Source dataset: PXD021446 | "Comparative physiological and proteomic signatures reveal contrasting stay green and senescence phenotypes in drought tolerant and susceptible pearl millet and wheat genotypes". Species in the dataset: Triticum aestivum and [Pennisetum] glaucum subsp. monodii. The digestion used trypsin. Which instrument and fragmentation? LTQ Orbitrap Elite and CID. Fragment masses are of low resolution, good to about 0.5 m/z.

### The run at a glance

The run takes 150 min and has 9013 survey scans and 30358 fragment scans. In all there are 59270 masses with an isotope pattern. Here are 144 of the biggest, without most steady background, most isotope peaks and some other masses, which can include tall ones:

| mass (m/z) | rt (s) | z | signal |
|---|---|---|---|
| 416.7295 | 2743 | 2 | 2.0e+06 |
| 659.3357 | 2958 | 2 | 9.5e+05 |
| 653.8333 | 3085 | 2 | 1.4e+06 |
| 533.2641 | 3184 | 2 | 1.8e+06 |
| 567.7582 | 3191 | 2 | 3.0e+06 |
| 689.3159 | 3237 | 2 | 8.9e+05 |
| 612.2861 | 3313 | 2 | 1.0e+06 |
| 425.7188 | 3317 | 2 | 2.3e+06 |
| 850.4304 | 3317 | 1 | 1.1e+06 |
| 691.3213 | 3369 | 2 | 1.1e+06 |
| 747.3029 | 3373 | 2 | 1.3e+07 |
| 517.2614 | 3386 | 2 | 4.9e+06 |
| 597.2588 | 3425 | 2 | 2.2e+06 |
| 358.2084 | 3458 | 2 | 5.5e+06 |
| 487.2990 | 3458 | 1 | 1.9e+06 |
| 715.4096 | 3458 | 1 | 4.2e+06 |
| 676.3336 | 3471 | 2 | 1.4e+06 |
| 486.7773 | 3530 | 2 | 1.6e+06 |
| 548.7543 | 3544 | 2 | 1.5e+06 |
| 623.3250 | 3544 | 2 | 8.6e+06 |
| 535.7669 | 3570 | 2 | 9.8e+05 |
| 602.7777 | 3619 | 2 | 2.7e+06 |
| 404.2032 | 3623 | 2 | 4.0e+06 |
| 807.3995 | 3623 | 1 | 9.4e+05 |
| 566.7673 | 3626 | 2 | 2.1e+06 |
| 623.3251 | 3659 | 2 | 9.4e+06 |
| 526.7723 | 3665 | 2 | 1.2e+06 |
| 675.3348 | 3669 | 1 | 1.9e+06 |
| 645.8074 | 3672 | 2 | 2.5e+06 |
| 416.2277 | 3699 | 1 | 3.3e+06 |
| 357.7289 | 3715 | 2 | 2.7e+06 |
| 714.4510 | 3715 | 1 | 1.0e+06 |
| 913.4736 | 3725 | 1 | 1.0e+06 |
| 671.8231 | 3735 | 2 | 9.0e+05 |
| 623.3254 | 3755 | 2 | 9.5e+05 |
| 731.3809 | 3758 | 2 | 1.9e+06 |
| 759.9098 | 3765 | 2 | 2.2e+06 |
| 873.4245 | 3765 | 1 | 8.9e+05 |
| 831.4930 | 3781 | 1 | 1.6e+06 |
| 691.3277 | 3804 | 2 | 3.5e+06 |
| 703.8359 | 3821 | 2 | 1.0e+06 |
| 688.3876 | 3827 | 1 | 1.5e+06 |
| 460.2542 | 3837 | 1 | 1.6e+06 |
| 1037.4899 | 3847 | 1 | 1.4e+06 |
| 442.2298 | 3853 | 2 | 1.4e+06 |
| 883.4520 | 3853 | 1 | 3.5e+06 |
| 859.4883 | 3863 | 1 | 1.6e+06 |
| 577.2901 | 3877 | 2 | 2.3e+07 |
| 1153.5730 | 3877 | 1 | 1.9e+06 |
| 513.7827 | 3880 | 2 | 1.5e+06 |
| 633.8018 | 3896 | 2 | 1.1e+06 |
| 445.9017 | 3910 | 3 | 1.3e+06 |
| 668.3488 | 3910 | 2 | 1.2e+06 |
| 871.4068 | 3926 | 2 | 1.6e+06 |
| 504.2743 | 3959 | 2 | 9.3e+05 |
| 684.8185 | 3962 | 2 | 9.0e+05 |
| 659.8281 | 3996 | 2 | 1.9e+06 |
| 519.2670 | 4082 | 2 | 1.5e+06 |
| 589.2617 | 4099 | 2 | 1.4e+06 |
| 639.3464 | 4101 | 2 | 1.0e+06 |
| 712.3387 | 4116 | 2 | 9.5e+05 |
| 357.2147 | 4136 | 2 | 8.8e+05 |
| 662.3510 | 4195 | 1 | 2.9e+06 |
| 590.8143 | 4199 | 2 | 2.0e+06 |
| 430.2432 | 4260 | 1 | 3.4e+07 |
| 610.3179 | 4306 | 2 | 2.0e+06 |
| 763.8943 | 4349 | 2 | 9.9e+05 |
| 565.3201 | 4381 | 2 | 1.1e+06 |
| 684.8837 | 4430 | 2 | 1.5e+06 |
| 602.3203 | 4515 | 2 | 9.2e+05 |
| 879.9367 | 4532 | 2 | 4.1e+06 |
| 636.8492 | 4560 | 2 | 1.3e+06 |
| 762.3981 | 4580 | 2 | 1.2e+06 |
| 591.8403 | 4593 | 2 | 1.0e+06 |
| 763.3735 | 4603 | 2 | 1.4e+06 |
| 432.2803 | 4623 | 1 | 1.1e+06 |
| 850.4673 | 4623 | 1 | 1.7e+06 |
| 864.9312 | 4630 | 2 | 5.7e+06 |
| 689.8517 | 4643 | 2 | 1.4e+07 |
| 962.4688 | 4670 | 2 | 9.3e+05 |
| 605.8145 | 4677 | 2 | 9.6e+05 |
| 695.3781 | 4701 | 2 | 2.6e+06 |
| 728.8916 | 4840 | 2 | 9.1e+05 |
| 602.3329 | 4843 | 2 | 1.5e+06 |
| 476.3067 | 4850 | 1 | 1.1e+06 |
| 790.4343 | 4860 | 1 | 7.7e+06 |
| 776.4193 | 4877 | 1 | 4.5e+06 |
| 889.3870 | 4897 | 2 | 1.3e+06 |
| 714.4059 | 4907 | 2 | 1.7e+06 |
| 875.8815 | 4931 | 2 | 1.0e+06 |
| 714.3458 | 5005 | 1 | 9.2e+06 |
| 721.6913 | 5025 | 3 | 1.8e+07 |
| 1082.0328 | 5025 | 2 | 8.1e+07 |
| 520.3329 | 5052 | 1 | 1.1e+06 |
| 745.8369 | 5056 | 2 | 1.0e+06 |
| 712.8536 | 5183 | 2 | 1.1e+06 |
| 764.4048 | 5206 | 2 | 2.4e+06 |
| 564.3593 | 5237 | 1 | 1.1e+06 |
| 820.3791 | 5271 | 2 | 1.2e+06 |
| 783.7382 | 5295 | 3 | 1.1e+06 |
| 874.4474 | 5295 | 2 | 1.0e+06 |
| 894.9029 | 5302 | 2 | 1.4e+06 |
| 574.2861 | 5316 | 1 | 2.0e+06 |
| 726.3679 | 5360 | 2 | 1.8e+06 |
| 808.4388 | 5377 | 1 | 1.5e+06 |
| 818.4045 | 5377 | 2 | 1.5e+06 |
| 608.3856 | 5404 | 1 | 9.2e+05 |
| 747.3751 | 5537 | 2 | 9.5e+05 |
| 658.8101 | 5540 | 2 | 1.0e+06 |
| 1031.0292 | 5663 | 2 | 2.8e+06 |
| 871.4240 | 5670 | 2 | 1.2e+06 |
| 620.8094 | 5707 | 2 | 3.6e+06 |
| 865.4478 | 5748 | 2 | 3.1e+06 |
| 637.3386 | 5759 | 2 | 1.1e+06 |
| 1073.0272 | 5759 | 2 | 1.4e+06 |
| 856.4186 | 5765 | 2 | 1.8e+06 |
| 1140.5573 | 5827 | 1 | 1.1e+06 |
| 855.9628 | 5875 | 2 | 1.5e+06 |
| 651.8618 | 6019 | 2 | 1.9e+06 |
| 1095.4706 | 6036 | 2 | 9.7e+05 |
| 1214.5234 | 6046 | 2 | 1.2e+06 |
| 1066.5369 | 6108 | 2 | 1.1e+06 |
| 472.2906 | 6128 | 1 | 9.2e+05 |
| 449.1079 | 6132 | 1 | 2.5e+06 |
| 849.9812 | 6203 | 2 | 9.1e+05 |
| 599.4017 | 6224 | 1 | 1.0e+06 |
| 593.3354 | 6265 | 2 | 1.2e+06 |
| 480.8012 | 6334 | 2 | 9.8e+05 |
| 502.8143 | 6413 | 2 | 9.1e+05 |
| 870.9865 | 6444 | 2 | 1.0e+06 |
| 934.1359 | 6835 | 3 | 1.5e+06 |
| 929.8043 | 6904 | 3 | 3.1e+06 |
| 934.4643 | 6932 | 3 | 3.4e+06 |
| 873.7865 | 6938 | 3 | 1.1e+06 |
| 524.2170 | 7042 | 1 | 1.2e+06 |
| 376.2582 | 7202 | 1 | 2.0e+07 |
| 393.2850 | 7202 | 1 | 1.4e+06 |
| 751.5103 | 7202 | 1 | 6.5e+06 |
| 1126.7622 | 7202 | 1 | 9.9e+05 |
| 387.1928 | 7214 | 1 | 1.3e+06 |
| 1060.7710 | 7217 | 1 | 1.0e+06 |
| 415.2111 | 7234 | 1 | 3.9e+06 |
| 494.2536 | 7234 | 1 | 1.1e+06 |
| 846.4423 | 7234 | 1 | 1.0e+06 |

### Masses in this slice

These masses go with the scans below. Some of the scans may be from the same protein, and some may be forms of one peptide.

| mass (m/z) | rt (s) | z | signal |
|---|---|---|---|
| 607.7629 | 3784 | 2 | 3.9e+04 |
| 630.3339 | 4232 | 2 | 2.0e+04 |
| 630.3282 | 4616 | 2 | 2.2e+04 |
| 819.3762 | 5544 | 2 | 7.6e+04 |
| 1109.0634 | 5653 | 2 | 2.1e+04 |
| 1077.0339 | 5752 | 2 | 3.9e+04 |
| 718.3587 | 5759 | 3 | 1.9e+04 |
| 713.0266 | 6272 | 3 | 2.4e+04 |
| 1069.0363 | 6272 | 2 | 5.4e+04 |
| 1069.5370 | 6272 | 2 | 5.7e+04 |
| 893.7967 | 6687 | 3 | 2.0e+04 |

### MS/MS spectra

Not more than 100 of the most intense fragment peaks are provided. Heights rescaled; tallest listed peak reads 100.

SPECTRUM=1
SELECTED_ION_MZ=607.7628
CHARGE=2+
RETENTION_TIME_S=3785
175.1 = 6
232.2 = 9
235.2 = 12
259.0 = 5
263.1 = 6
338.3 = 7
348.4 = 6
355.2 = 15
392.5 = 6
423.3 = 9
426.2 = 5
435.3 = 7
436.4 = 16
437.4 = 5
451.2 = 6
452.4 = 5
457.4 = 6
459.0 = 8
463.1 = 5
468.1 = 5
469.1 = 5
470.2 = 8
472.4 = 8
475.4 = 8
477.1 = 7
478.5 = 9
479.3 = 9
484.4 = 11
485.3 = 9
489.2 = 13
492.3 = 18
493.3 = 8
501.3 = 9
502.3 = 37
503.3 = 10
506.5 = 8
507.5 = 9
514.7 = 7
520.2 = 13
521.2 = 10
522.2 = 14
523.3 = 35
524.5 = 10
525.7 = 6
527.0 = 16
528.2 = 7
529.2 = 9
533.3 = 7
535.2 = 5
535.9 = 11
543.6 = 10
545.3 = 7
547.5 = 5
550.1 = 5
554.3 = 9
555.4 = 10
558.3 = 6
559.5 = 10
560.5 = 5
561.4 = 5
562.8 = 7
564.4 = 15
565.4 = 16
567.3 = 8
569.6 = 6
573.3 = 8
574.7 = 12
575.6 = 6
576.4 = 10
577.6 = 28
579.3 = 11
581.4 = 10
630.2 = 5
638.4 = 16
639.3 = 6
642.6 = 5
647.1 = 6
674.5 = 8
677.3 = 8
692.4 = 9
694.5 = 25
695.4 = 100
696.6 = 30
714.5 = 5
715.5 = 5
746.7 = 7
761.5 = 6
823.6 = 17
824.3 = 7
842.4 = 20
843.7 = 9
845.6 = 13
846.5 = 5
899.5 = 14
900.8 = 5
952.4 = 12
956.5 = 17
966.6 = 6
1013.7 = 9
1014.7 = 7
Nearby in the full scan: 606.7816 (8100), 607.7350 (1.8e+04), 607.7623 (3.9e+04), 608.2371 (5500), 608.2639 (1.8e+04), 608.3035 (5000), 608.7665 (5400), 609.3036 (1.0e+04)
Fragment annotation: y1 (175.1), y2 (232.2), b6-H2O (355.2), y4 (436.4), y4 13C (437.4), b7-H2O (502.3), b7-H2O 13C (503.3), y11^2 (507.5), b7 (520.2), y5 (523.3), y5 13C (524.5), y12^2 (535.9), y13^2 (564.4), y6 (638.4), y6 13C (639.3), b9 (692.4), y7 (695.4), y7 13C (696.6), y8 (842.4), y9 (899.5), y10 (956.5)
Rank 1: SGGGGGFGDSGFGR (prob. 99%)
From: RNA helicase (CFC21_064214, A0A9R1KJZ0, Triticum aestivum)

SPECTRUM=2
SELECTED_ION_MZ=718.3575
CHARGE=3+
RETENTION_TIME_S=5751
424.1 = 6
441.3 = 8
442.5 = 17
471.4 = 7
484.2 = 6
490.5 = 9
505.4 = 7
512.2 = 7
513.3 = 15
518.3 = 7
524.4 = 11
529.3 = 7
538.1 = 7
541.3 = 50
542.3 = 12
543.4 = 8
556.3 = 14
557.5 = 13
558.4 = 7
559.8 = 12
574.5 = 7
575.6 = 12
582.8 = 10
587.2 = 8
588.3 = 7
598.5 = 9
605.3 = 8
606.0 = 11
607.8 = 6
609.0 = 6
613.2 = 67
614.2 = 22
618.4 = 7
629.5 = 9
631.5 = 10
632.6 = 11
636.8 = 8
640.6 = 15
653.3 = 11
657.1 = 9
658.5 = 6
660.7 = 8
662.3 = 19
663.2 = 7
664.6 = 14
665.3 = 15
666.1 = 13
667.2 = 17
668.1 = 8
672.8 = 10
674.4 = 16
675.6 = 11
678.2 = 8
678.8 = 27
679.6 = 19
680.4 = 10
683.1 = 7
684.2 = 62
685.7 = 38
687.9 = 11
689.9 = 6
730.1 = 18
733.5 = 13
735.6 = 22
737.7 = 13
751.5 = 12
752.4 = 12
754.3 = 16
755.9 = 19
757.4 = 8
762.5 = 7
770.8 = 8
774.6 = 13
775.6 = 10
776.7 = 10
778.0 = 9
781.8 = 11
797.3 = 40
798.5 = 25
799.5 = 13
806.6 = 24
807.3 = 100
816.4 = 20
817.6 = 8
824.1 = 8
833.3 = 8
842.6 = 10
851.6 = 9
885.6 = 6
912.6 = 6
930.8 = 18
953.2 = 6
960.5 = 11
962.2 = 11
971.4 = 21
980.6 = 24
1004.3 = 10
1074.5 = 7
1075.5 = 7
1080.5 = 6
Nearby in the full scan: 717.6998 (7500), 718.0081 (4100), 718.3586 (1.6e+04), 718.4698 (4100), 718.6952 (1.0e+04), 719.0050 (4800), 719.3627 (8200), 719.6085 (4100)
Fragment annotation: b5 (541.3), b5 13C (542.3), y4 (556.3), y10^2 (587.2), y5 (613.2), y5 13C (614.2), y11^2 (636.8), y12^2 (665.3), b13^2 (678.8), y6 (684.2), b14^2 (735.6), b15^2 (770.8), y7 (797.3), y7 13C (798.5), y15^2 (807.3), y8 (960.5), b10 (980.6), y9 (1074.5)
Rank 1: VIDNVPADGVVNYLAGDM(ox)FK (prob. 99%)
From: O-methyltransferase ZRP4 (CFC21_103181, A0A9R1N604, Triticum aestivum)

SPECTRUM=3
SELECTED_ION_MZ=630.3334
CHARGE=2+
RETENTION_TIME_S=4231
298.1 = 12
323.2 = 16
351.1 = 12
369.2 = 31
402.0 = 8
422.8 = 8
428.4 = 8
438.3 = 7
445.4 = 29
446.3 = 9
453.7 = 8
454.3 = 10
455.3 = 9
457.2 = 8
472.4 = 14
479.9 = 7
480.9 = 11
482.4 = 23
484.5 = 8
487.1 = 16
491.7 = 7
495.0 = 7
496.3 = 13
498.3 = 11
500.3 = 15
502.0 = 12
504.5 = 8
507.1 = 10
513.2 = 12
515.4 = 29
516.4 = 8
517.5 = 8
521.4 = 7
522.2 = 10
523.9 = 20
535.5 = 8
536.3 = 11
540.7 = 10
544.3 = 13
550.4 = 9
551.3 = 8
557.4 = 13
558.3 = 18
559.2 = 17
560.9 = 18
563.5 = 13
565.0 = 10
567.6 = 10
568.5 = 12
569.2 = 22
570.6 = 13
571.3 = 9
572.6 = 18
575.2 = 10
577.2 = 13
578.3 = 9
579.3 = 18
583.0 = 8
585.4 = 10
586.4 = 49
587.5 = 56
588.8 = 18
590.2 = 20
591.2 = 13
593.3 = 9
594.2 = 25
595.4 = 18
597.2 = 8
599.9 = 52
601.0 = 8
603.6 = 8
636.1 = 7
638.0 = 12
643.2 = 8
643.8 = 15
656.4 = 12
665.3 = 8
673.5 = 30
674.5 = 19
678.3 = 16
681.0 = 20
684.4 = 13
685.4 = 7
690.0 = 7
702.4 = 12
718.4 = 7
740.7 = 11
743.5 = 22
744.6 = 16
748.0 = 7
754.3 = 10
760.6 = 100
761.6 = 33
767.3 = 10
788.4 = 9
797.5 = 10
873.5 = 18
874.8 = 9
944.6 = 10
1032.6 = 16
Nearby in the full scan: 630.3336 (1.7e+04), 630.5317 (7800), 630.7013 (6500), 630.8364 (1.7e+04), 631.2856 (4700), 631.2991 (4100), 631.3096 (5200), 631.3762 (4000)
Fragment annotation: b4-H2O (369.2), y3 (445.4), y3 13C (446.3), b5-H2O (482.4), b5 (500.3), y4 (558.3), b6 (587.5), y5 (673.5), b7-H2O (684.4), b7-H2O 13C (685.4), b7 (702.4), y6 (760.6), y6 13C (761.6), b8-H2O (797.5), y7 (873.5), y8 (944.6)
Rank 1: EGEALSDIK(carb)VR (prob. 90%)
From: ubiquitinyl hydrolase 1 (CFC21_042378, A0A9R1FL52, Triticum aestivum)

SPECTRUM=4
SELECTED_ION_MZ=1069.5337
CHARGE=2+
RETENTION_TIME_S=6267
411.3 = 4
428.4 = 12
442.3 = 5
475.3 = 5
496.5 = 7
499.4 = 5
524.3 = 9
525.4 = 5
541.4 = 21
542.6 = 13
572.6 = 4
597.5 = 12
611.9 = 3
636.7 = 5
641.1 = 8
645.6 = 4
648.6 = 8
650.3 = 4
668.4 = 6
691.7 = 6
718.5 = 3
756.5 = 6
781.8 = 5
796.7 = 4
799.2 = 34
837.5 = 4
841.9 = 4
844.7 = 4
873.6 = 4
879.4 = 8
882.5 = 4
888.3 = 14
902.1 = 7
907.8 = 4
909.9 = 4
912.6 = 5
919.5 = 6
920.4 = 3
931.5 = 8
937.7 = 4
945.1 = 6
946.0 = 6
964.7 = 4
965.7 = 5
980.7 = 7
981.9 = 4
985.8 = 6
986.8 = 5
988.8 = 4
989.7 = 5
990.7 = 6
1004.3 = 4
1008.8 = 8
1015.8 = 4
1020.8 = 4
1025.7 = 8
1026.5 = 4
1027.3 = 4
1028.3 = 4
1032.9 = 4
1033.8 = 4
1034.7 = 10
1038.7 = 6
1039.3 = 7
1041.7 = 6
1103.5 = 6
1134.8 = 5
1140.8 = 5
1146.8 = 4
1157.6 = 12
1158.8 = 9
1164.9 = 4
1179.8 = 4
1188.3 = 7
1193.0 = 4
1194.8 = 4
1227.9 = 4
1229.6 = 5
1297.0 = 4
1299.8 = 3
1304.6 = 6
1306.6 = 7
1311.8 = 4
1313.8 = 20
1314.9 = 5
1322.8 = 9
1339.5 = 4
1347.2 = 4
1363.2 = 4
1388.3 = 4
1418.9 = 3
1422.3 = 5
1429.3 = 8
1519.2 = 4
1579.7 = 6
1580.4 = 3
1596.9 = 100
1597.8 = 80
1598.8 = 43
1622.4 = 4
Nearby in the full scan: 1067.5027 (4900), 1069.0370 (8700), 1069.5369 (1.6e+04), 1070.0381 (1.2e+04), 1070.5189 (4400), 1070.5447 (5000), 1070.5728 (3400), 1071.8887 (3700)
Fragment annotation: b4 (442.3), b5-NH3 (524.3), b5 (541.4), y5 (597.5), y6 (668.4), y15^2 (799.2), b10 (980.7), b10 13C (981.9), y9-NH3 (1041.7), y10 (1157.6), y10 13C (1158.8), y12 (1313.8), y12 13C (1314.9), y15 (1596.9)
Rank 1: VIDNVPADGVVNYLAGDMFK isolated at M+1 (prob. 30%); VIDN(deam)VPADGVVNYLAGDMFK (prob. 10%)
From: O-methyltransferase ZRP4 (CFC21_103181, A0A9R1N604, Triticum aestivum), if the peptide is right

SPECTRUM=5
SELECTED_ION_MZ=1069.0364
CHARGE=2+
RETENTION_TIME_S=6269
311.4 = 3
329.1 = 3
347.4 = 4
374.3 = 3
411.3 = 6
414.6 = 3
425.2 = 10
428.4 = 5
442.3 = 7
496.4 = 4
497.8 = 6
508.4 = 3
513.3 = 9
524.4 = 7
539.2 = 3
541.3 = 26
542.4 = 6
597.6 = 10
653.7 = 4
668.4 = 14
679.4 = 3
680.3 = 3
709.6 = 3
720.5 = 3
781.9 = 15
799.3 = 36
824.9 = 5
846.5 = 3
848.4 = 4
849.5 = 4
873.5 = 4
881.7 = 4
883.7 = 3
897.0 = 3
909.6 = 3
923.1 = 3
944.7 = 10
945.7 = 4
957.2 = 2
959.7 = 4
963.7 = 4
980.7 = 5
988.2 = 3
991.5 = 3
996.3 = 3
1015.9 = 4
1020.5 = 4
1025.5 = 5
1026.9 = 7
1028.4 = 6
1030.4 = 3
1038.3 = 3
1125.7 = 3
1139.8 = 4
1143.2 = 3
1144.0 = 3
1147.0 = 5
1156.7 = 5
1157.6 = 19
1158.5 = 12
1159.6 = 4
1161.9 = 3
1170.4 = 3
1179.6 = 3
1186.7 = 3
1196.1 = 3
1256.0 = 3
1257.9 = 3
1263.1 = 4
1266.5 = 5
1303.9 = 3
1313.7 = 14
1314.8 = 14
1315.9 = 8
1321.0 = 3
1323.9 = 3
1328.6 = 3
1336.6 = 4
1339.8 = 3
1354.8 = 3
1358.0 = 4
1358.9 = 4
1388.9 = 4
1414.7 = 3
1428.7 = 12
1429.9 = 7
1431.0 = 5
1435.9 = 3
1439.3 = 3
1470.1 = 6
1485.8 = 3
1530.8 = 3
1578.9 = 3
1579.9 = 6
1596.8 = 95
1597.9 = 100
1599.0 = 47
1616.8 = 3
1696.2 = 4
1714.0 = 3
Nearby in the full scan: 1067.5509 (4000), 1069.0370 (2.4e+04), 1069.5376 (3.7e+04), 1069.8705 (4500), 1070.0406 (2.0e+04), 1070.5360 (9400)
Relative to scan 2, this peptide measures about 15.99 Da lighter. Shared peaks include scan 2's b5 and b10. Moved by the same mass, divided by the ion's charge: that scan's y6 to 668.4, y8 to 944.7, y15^2 to 799.3.
Fragment annotation: y3 or b4-NH3 (425.2), b4 (442.3), a5 (513.3), b5-NH3 (524.4), b5 (541.3), b5 13C (542.4), y6 (668.4), b7 (709.6), y15^2 (799.3), y8 (944.7), y8 13C (945.7), b10 (980.7), y10 (1157.6), y10 13C (1158.5), y12 (1313.7), b13-NH3 (1339.8), y13 (1428.7), y13 13C (1429.9), y15-H2O (1578.9), b16-H2O (1579.9), y15 (1596.8)
Rank 1: VIDNVPADGVVNYLAGDMFK (prob. 99%)
From: O-methyltransferase ZRP4 (CFC21_103181, A0A9R1N604, Triticum aestivum)

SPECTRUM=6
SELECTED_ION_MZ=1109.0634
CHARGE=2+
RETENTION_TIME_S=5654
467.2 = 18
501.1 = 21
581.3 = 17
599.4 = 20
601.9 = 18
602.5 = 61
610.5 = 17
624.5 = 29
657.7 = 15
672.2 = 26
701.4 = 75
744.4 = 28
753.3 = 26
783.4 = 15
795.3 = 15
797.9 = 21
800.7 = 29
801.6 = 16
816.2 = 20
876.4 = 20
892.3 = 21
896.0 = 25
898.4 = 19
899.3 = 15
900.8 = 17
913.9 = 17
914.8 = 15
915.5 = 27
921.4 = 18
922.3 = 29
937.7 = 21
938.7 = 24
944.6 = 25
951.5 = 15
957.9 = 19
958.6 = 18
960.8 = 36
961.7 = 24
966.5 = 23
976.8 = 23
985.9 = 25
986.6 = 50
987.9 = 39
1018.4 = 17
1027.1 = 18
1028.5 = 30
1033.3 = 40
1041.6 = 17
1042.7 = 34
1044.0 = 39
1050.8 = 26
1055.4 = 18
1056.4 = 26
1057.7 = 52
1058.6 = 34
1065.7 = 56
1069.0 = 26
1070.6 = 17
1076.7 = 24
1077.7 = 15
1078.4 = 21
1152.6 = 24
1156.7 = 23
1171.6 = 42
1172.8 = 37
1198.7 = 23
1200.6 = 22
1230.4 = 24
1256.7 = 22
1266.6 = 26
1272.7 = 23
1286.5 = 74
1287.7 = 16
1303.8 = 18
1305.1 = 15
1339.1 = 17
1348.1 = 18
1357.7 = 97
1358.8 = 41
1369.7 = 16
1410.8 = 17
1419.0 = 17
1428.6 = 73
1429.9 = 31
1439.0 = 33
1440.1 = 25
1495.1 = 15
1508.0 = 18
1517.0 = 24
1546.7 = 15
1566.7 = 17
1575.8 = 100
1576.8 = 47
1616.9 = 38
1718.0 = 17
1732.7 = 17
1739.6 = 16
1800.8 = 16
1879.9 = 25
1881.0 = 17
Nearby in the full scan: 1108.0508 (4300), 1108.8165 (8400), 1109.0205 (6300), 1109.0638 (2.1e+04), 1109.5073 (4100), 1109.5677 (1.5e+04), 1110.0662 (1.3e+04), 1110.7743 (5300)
Fragment annotation: y4 (602.5), y5 (701.4), y7 (915.5), y18^2 (960.8), y8 (986.6), y9 (1057.7), y9 13C (1058.6), y10 (1171.6), y11 (1286.5), y12 (1357.7), y12 13C (1358.8), y13 (1428.6), b16 (1517.0), y14 (1575.8), y14 13C (1576.8), b19 (1879.9), b19 13C (1881.0)
Rank 1: LLATSGVFAADNAADVVTYYR (prob. 99%)
From: O-methyltransferase ZRP4 (CFC21_103181, A0A9R1N604, Triticum aestivum)

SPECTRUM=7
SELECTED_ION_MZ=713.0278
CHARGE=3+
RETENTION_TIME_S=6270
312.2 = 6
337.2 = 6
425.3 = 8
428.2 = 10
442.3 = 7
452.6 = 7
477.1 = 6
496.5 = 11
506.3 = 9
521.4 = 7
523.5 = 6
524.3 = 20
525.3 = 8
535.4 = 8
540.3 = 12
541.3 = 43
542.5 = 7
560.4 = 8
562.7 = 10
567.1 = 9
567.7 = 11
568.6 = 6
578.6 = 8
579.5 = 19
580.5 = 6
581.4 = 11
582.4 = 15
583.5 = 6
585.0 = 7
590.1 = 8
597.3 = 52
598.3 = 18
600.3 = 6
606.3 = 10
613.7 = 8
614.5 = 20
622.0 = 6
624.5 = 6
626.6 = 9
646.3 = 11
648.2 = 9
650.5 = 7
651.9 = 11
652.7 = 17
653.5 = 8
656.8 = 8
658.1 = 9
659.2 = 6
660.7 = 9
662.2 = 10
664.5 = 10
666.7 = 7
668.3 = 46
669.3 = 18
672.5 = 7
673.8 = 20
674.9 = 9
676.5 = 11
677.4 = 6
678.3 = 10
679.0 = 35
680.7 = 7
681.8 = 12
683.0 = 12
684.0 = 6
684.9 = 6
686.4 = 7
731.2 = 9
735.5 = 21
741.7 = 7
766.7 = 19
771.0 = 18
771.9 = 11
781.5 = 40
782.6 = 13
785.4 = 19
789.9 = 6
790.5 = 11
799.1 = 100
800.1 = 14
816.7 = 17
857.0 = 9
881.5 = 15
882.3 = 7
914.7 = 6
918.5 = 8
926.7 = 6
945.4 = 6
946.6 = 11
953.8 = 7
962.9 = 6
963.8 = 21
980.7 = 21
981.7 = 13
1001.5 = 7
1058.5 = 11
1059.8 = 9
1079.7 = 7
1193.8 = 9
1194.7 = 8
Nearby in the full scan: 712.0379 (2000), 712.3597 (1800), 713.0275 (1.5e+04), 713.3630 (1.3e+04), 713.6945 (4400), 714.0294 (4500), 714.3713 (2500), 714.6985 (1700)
Same neutral mass as scan 5, in a different charge state and at about the same time. Recurring here: that scan's b4, b5, y6 and y15^2.
Fragment annotation: y3 (425.3), b4 (442.3), b5-NH3 (524.3), b5-NH3 13C (525.3), y4 (540.3), b5 (541.3), b5 13C (542.5), y10^2 (579.5), y5 (597.3), y5 13C (598.3), y6 (668.3), y6 13C (669.3), b13^2 (679.0), b14^2 (735.5), b15^2 (771.0), y7 (781.5), y7 13C (782.6), y15^2 (799.1), b17^2 (857.0), b9 (881.5), b9 13C (882.3), y9 (1058.5), b11 (1079.7)
Rank 1: VIDNVPADGVVNYLAGDMFK (prob. 99%)
From: O-methyltransferase ZRP4 (CFC21_103181, A0A9R1N604, Triticum aestivum)

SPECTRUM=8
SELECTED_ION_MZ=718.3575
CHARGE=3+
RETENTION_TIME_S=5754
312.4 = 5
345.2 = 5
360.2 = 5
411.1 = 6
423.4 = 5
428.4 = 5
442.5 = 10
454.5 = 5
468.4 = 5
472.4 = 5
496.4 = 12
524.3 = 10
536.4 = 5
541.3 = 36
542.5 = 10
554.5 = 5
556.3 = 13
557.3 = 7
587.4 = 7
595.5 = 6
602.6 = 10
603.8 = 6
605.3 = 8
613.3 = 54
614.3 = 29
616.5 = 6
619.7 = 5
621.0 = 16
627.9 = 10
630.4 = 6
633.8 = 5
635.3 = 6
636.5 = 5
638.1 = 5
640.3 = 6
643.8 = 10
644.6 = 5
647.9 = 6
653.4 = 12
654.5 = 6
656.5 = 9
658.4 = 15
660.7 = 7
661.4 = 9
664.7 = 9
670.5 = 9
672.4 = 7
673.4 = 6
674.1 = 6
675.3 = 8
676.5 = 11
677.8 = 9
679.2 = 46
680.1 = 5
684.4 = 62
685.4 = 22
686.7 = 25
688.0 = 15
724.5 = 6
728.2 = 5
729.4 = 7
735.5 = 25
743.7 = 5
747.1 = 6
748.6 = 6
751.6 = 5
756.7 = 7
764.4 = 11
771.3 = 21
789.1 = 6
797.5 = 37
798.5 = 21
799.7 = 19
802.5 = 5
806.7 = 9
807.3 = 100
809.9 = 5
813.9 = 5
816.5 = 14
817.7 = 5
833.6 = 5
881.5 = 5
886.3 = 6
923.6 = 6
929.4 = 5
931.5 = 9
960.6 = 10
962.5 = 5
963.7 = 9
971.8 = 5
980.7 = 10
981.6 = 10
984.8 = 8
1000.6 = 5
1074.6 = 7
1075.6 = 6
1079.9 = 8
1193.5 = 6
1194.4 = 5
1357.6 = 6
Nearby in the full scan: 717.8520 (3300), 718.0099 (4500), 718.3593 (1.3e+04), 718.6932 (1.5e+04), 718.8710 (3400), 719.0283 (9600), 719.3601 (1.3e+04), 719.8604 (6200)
Same precursor as scan 2 and at about the same time. Shared peaks include scan 2's y4, y5, y6, y7, y8, y9, y10^2 and y15^2.
Fragment annotation: b5-NH3 (524.3), b5 (541.3), b5 13C (542.5), y4 (556.3), y10^2 (587.4), y5 (613.3), y5 13C (614.3), y11-H2O^2 (627.9), y12-H2O^2 (656.5), b13^2 (679.2), y6 (684.4), y6 13C (685.4), b14^2 (735.5), b15^2 (771.3), y7 (797.5), y7 13C (798.5), y15^2 (807.3), b9 (881.5), y8 (960.6), b10 (980.7), y9 (1074.6), y9 13C (1075.6)
Rank 1: VIDNVPADGVVNYLAGDM(ox)FK (prob. 99%)
From: O-methyltransferase ZRP4 (CFC21_103181, A0A9R1N604, Triticum aestivum)

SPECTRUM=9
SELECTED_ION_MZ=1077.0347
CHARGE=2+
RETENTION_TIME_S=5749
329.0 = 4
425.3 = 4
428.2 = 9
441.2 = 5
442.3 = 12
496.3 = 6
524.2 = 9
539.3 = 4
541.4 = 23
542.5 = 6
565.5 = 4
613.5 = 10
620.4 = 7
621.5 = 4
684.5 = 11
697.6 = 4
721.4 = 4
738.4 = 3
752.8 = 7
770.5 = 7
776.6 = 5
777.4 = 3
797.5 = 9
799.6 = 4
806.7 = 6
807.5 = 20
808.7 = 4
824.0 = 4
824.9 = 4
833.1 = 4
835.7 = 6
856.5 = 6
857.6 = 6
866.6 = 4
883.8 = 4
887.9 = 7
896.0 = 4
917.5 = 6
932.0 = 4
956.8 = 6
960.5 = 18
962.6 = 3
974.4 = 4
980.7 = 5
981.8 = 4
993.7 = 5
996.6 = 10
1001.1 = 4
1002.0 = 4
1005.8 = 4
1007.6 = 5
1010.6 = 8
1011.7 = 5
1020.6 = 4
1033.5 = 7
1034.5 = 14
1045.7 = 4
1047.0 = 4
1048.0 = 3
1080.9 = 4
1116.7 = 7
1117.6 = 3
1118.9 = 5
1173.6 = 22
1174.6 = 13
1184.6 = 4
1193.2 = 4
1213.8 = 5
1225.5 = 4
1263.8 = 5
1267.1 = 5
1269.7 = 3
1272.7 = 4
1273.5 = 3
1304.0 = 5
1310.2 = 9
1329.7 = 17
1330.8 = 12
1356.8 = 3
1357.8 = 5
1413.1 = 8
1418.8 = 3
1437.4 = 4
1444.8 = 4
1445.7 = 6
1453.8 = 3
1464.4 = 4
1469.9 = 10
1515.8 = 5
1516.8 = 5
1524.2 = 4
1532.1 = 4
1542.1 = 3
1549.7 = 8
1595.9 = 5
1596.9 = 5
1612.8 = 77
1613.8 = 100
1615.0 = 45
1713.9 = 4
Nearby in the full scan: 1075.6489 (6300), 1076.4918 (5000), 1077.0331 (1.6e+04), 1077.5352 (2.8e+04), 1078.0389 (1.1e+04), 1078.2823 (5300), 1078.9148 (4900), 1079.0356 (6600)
The same neutral mass as scan 2, at another charge and at about the same time. Recurring here: scan 2's b5, b10, y5, y6, y7 and y8.
Fragment annotation: b4-NH3 (425.3), y3 (441.2), b4 (442.3), b5-NH3 (524.2), y4-NH3 (539.3), b5 (541.4), b5 13C (542.5), y5 (613.5), b6-H2O (620.4), y6 (684.5), y7 (797.5), b8-NH3 (807.5), b8-NH3 13C (808.7), y8 (960.5), b10 (980.7), b10 13C (981.8), y10 (1173.6), y10 13C (1174.6), y11 (1272.7), y11 13C (1273.5), y12 (1329.7), y12 13C (1330.8), b13 (1356.8), y13 (1444.8), b14 (1469.9), y14 (1515.8), y14 13C (1516.8), y15-NH3 (1595.9), y15-NH3 13C (1596.9), y15 (1612.8)
Rank 1: VIDNVPADGVVNYLAGDM(ox)FK (prob. 99%)
From: O-methyltransferase ZRP4 (CFC21_103181, A0A9R1N604, Triticum aestivum)

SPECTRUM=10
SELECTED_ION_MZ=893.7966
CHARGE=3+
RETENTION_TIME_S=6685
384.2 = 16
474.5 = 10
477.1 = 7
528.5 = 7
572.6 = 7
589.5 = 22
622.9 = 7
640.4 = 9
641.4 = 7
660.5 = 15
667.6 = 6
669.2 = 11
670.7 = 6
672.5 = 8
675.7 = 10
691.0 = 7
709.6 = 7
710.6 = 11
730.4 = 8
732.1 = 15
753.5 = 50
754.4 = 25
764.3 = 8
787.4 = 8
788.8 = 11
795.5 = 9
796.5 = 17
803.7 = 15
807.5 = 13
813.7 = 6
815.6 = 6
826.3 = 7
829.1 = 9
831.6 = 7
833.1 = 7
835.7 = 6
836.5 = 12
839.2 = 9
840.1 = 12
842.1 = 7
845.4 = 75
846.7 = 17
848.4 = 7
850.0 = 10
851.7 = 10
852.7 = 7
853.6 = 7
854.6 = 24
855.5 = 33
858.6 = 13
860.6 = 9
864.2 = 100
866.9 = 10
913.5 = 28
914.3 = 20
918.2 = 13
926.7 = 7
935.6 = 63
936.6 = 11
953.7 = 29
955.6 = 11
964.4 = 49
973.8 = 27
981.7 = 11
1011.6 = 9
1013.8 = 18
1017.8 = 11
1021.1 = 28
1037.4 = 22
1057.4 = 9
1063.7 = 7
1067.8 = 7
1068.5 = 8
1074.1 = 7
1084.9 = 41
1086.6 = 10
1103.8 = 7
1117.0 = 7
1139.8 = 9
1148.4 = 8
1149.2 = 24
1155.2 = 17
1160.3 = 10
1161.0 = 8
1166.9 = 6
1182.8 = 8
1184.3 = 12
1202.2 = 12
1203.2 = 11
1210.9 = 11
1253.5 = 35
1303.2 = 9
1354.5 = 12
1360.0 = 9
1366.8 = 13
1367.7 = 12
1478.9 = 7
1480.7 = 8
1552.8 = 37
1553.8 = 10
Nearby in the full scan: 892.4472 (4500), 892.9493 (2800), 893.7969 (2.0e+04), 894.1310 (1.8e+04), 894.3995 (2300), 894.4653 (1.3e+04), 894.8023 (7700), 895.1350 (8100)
Fragment annotation: b4 (384.2), y3 (474.5), y4 (589.5), b6 (640.4), y5 (660.5), b13-H2O^2 (667.6), b14-H2O^2 (732.1), b7 (753.5), b7 13C (754.4), b15-H2O^2 or y6 (788.8), y14^2 (815.6), b8-H2O (836.5), y7 (845.4), b8 (854.6), y15^2 (864.2), y16^2 (913.5), b17^2 (918.2), b9-H2O (935.6), b9 (953.7), y17^2 (964.4), y8 (973.8), b20-H2O^2 (1037.4), y19^2 (1084.9), y9 (1086.6), b21^2 (1103.8), b22^2 (1160.3), y10-NH3 (1182.8), y21^2 (1184.3), b23^2 (1253.5), b14 (1480.7)
Rank 1: (ac)-AAQAQQLTVPTEAELLQGQADLWR (prob. 99%)
From: O-methyltransferase ZRP4 (CFC21_103181, A0A9R1N604, Triticum aestivum)

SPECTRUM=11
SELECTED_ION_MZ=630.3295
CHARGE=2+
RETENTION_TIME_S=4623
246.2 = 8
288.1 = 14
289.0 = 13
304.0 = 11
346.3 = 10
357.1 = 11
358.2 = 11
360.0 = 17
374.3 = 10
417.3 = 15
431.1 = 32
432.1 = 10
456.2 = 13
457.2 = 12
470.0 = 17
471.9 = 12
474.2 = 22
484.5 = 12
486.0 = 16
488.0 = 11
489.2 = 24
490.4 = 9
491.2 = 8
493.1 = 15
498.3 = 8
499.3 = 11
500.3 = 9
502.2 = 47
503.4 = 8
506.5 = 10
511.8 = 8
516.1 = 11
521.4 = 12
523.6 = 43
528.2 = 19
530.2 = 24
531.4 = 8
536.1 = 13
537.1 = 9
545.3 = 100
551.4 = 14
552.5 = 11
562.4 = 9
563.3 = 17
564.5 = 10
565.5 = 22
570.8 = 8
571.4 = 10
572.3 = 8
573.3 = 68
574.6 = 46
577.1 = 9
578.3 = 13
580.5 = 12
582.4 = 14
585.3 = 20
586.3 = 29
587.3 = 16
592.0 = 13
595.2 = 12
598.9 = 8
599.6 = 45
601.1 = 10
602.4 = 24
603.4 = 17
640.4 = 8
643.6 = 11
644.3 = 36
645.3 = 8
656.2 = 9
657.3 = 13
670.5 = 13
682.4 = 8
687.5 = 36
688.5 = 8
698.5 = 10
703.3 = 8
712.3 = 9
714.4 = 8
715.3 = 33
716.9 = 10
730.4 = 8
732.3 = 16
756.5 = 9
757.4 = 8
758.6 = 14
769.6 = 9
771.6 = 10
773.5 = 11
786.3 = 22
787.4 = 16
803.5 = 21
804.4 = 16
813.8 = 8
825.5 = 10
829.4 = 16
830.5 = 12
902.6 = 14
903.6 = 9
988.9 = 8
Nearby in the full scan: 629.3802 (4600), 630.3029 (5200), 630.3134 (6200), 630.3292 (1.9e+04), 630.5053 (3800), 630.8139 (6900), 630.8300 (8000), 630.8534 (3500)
Fragment annotation: y4 (360.0), b3 (417.3), y5 (431.1), y5 13C (432.1), b4-H2O (456.2), b4 (474.2), y6 (502.2), b5-NH3 (528.2), b5 (545.3), y7 (573.3), y8 (644.3), y8 13C (645.3), b7 (687.5), b7 13C (688.5), y9 (715.3), y10 (786.3), b9 (829.4)
Rank 1: (ac)-M(ox)ARGAAAAAAAAAK (prob. 99%)
From: 60S ribosomal protein L22 (CFC21_015454, A0A9R1DWK0, Triticum aestivum)

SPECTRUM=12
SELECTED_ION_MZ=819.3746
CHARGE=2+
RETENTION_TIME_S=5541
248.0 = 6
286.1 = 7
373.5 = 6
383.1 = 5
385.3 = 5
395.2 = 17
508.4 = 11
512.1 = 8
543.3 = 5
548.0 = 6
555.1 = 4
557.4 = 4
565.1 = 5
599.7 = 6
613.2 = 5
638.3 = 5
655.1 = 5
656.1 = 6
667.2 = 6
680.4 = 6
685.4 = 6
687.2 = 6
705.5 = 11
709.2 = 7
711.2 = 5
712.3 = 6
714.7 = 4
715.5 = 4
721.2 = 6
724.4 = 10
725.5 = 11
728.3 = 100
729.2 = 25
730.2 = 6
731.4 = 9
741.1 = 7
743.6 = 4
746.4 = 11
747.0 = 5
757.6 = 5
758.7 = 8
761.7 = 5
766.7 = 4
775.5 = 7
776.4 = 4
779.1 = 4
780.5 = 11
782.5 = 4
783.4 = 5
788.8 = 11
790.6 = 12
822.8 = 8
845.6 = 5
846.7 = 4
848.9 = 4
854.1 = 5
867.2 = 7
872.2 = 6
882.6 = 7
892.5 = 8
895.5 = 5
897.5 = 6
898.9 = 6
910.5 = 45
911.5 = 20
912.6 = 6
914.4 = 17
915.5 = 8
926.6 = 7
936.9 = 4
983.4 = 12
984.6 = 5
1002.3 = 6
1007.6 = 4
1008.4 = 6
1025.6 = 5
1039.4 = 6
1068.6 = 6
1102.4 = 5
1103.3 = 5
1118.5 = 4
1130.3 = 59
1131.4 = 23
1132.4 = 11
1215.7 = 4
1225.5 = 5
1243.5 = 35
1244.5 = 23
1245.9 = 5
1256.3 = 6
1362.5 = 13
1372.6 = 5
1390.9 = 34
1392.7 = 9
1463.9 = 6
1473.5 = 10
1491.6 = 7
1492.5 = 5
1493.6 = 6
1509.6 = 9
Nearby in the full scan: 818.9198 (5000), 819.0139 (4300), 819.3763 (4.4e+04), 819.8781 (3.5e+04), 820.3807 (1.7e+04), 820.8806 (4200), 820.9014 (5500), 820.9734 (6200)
Fragment annotation: y3 (395.2), y4 (508.4), b4 (512.1), b5 (613.2), b6-NH3 (711.2), y6 (724.4), b6 (728.3), b6 13C (729.2), b12^2 (746.4), y7-H2O (892.5), y7 (910.5), y7 13C (911.5), b7 (914.4), b7 13C (915.5), b8-H2O (983.4), b8-H2O 13C (984.6), y8-NH3 (1008.4), y8 (1025.6), a9 (1102.4), b9 (1130.3), b9 13C (1131.4), b10-H2O (1225.5), b10 (1243.5), b10 13C (1244.5), b11-H2O (1372.6), b12 (1491.6), b12 13C (1492.5), y12-NH3 (1509.6)
Rank 1: (pyro)-QRDETDWSEIFTK (prob. 99%)
From: O-methyltransferase ZRP4 (CFC21_103181, A0A9R1N604, Triticum aestivum)

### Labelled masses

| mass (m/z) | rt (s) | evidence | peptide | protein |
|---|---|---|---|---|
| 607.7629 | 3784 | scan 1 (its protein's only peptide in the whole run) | SGGGGGFGDSGFGR | RNA helicase (A0A9R1KJZ0) (rests on one peptide) |
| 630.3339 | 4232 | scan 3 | EGEALSDIK(carb)VR | ubiquitinyl hydrolase 1 (A0A9R1FL52) |
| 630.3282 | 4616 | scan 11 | (ac)-M(ox)ARGAAAAAAAAAK | 60S ribosomal protein L22 (A0A9R1DWK0) |
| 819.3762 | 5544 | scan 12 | (pyro)-QRDETDWSEIFTK | O-methyltransferase ZRP4 (A0A9R1N604) |
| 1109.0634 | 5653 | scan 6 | LLATSGVFAADNAADVVTYYR | O-methyltransferase ZRP4 (A0A9R1N604) |
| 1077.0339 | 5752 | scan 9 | VIDNVPADGVVNYLAGDM(ox)FK | O-methyltransferase ZRP4 (A0A9R1N604) |
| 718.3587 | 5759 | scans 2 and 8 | VIDNVPADGVVNYLAGDM(ox)FK | O-methyltransferase ZRP4 (A0A9R1N604) |
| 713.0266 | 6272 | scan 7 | VIDNVPADGVVNYLAGDMFK | O-methyltransferase ZRP4 (A0A9R1N604) |
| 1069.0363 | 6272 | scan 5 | VIDNVPADGVVNYLAGDMFK | O-methyltransferase ZRP4 (A0A9R1N604) |
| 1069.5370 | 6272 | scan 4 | VIDNVPADGVVNYLAGDMFK isolated at M+1 (only a guess) | O-methyltransferase ZRP4 (A0A9R1N604), if the peptide is right |
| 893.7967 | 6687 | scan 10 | (ac)-AAQAQQLTVPTEAELLQGQADLWR | O-methyltransferase ZRP4 (A0A9R1N604) |

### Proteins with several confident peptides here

- Scans 2, 5, 6, 7, 8, 9, 10 and 12: 4 peptides of O-methyltransferase ZRP4 (CFC21_103181, A0A9R1N604, Triticum aestivum). These scans cover residues 7-30, 85-105, 241-260 and 335-347 of its 369 residues. Scan 4 may belong here too.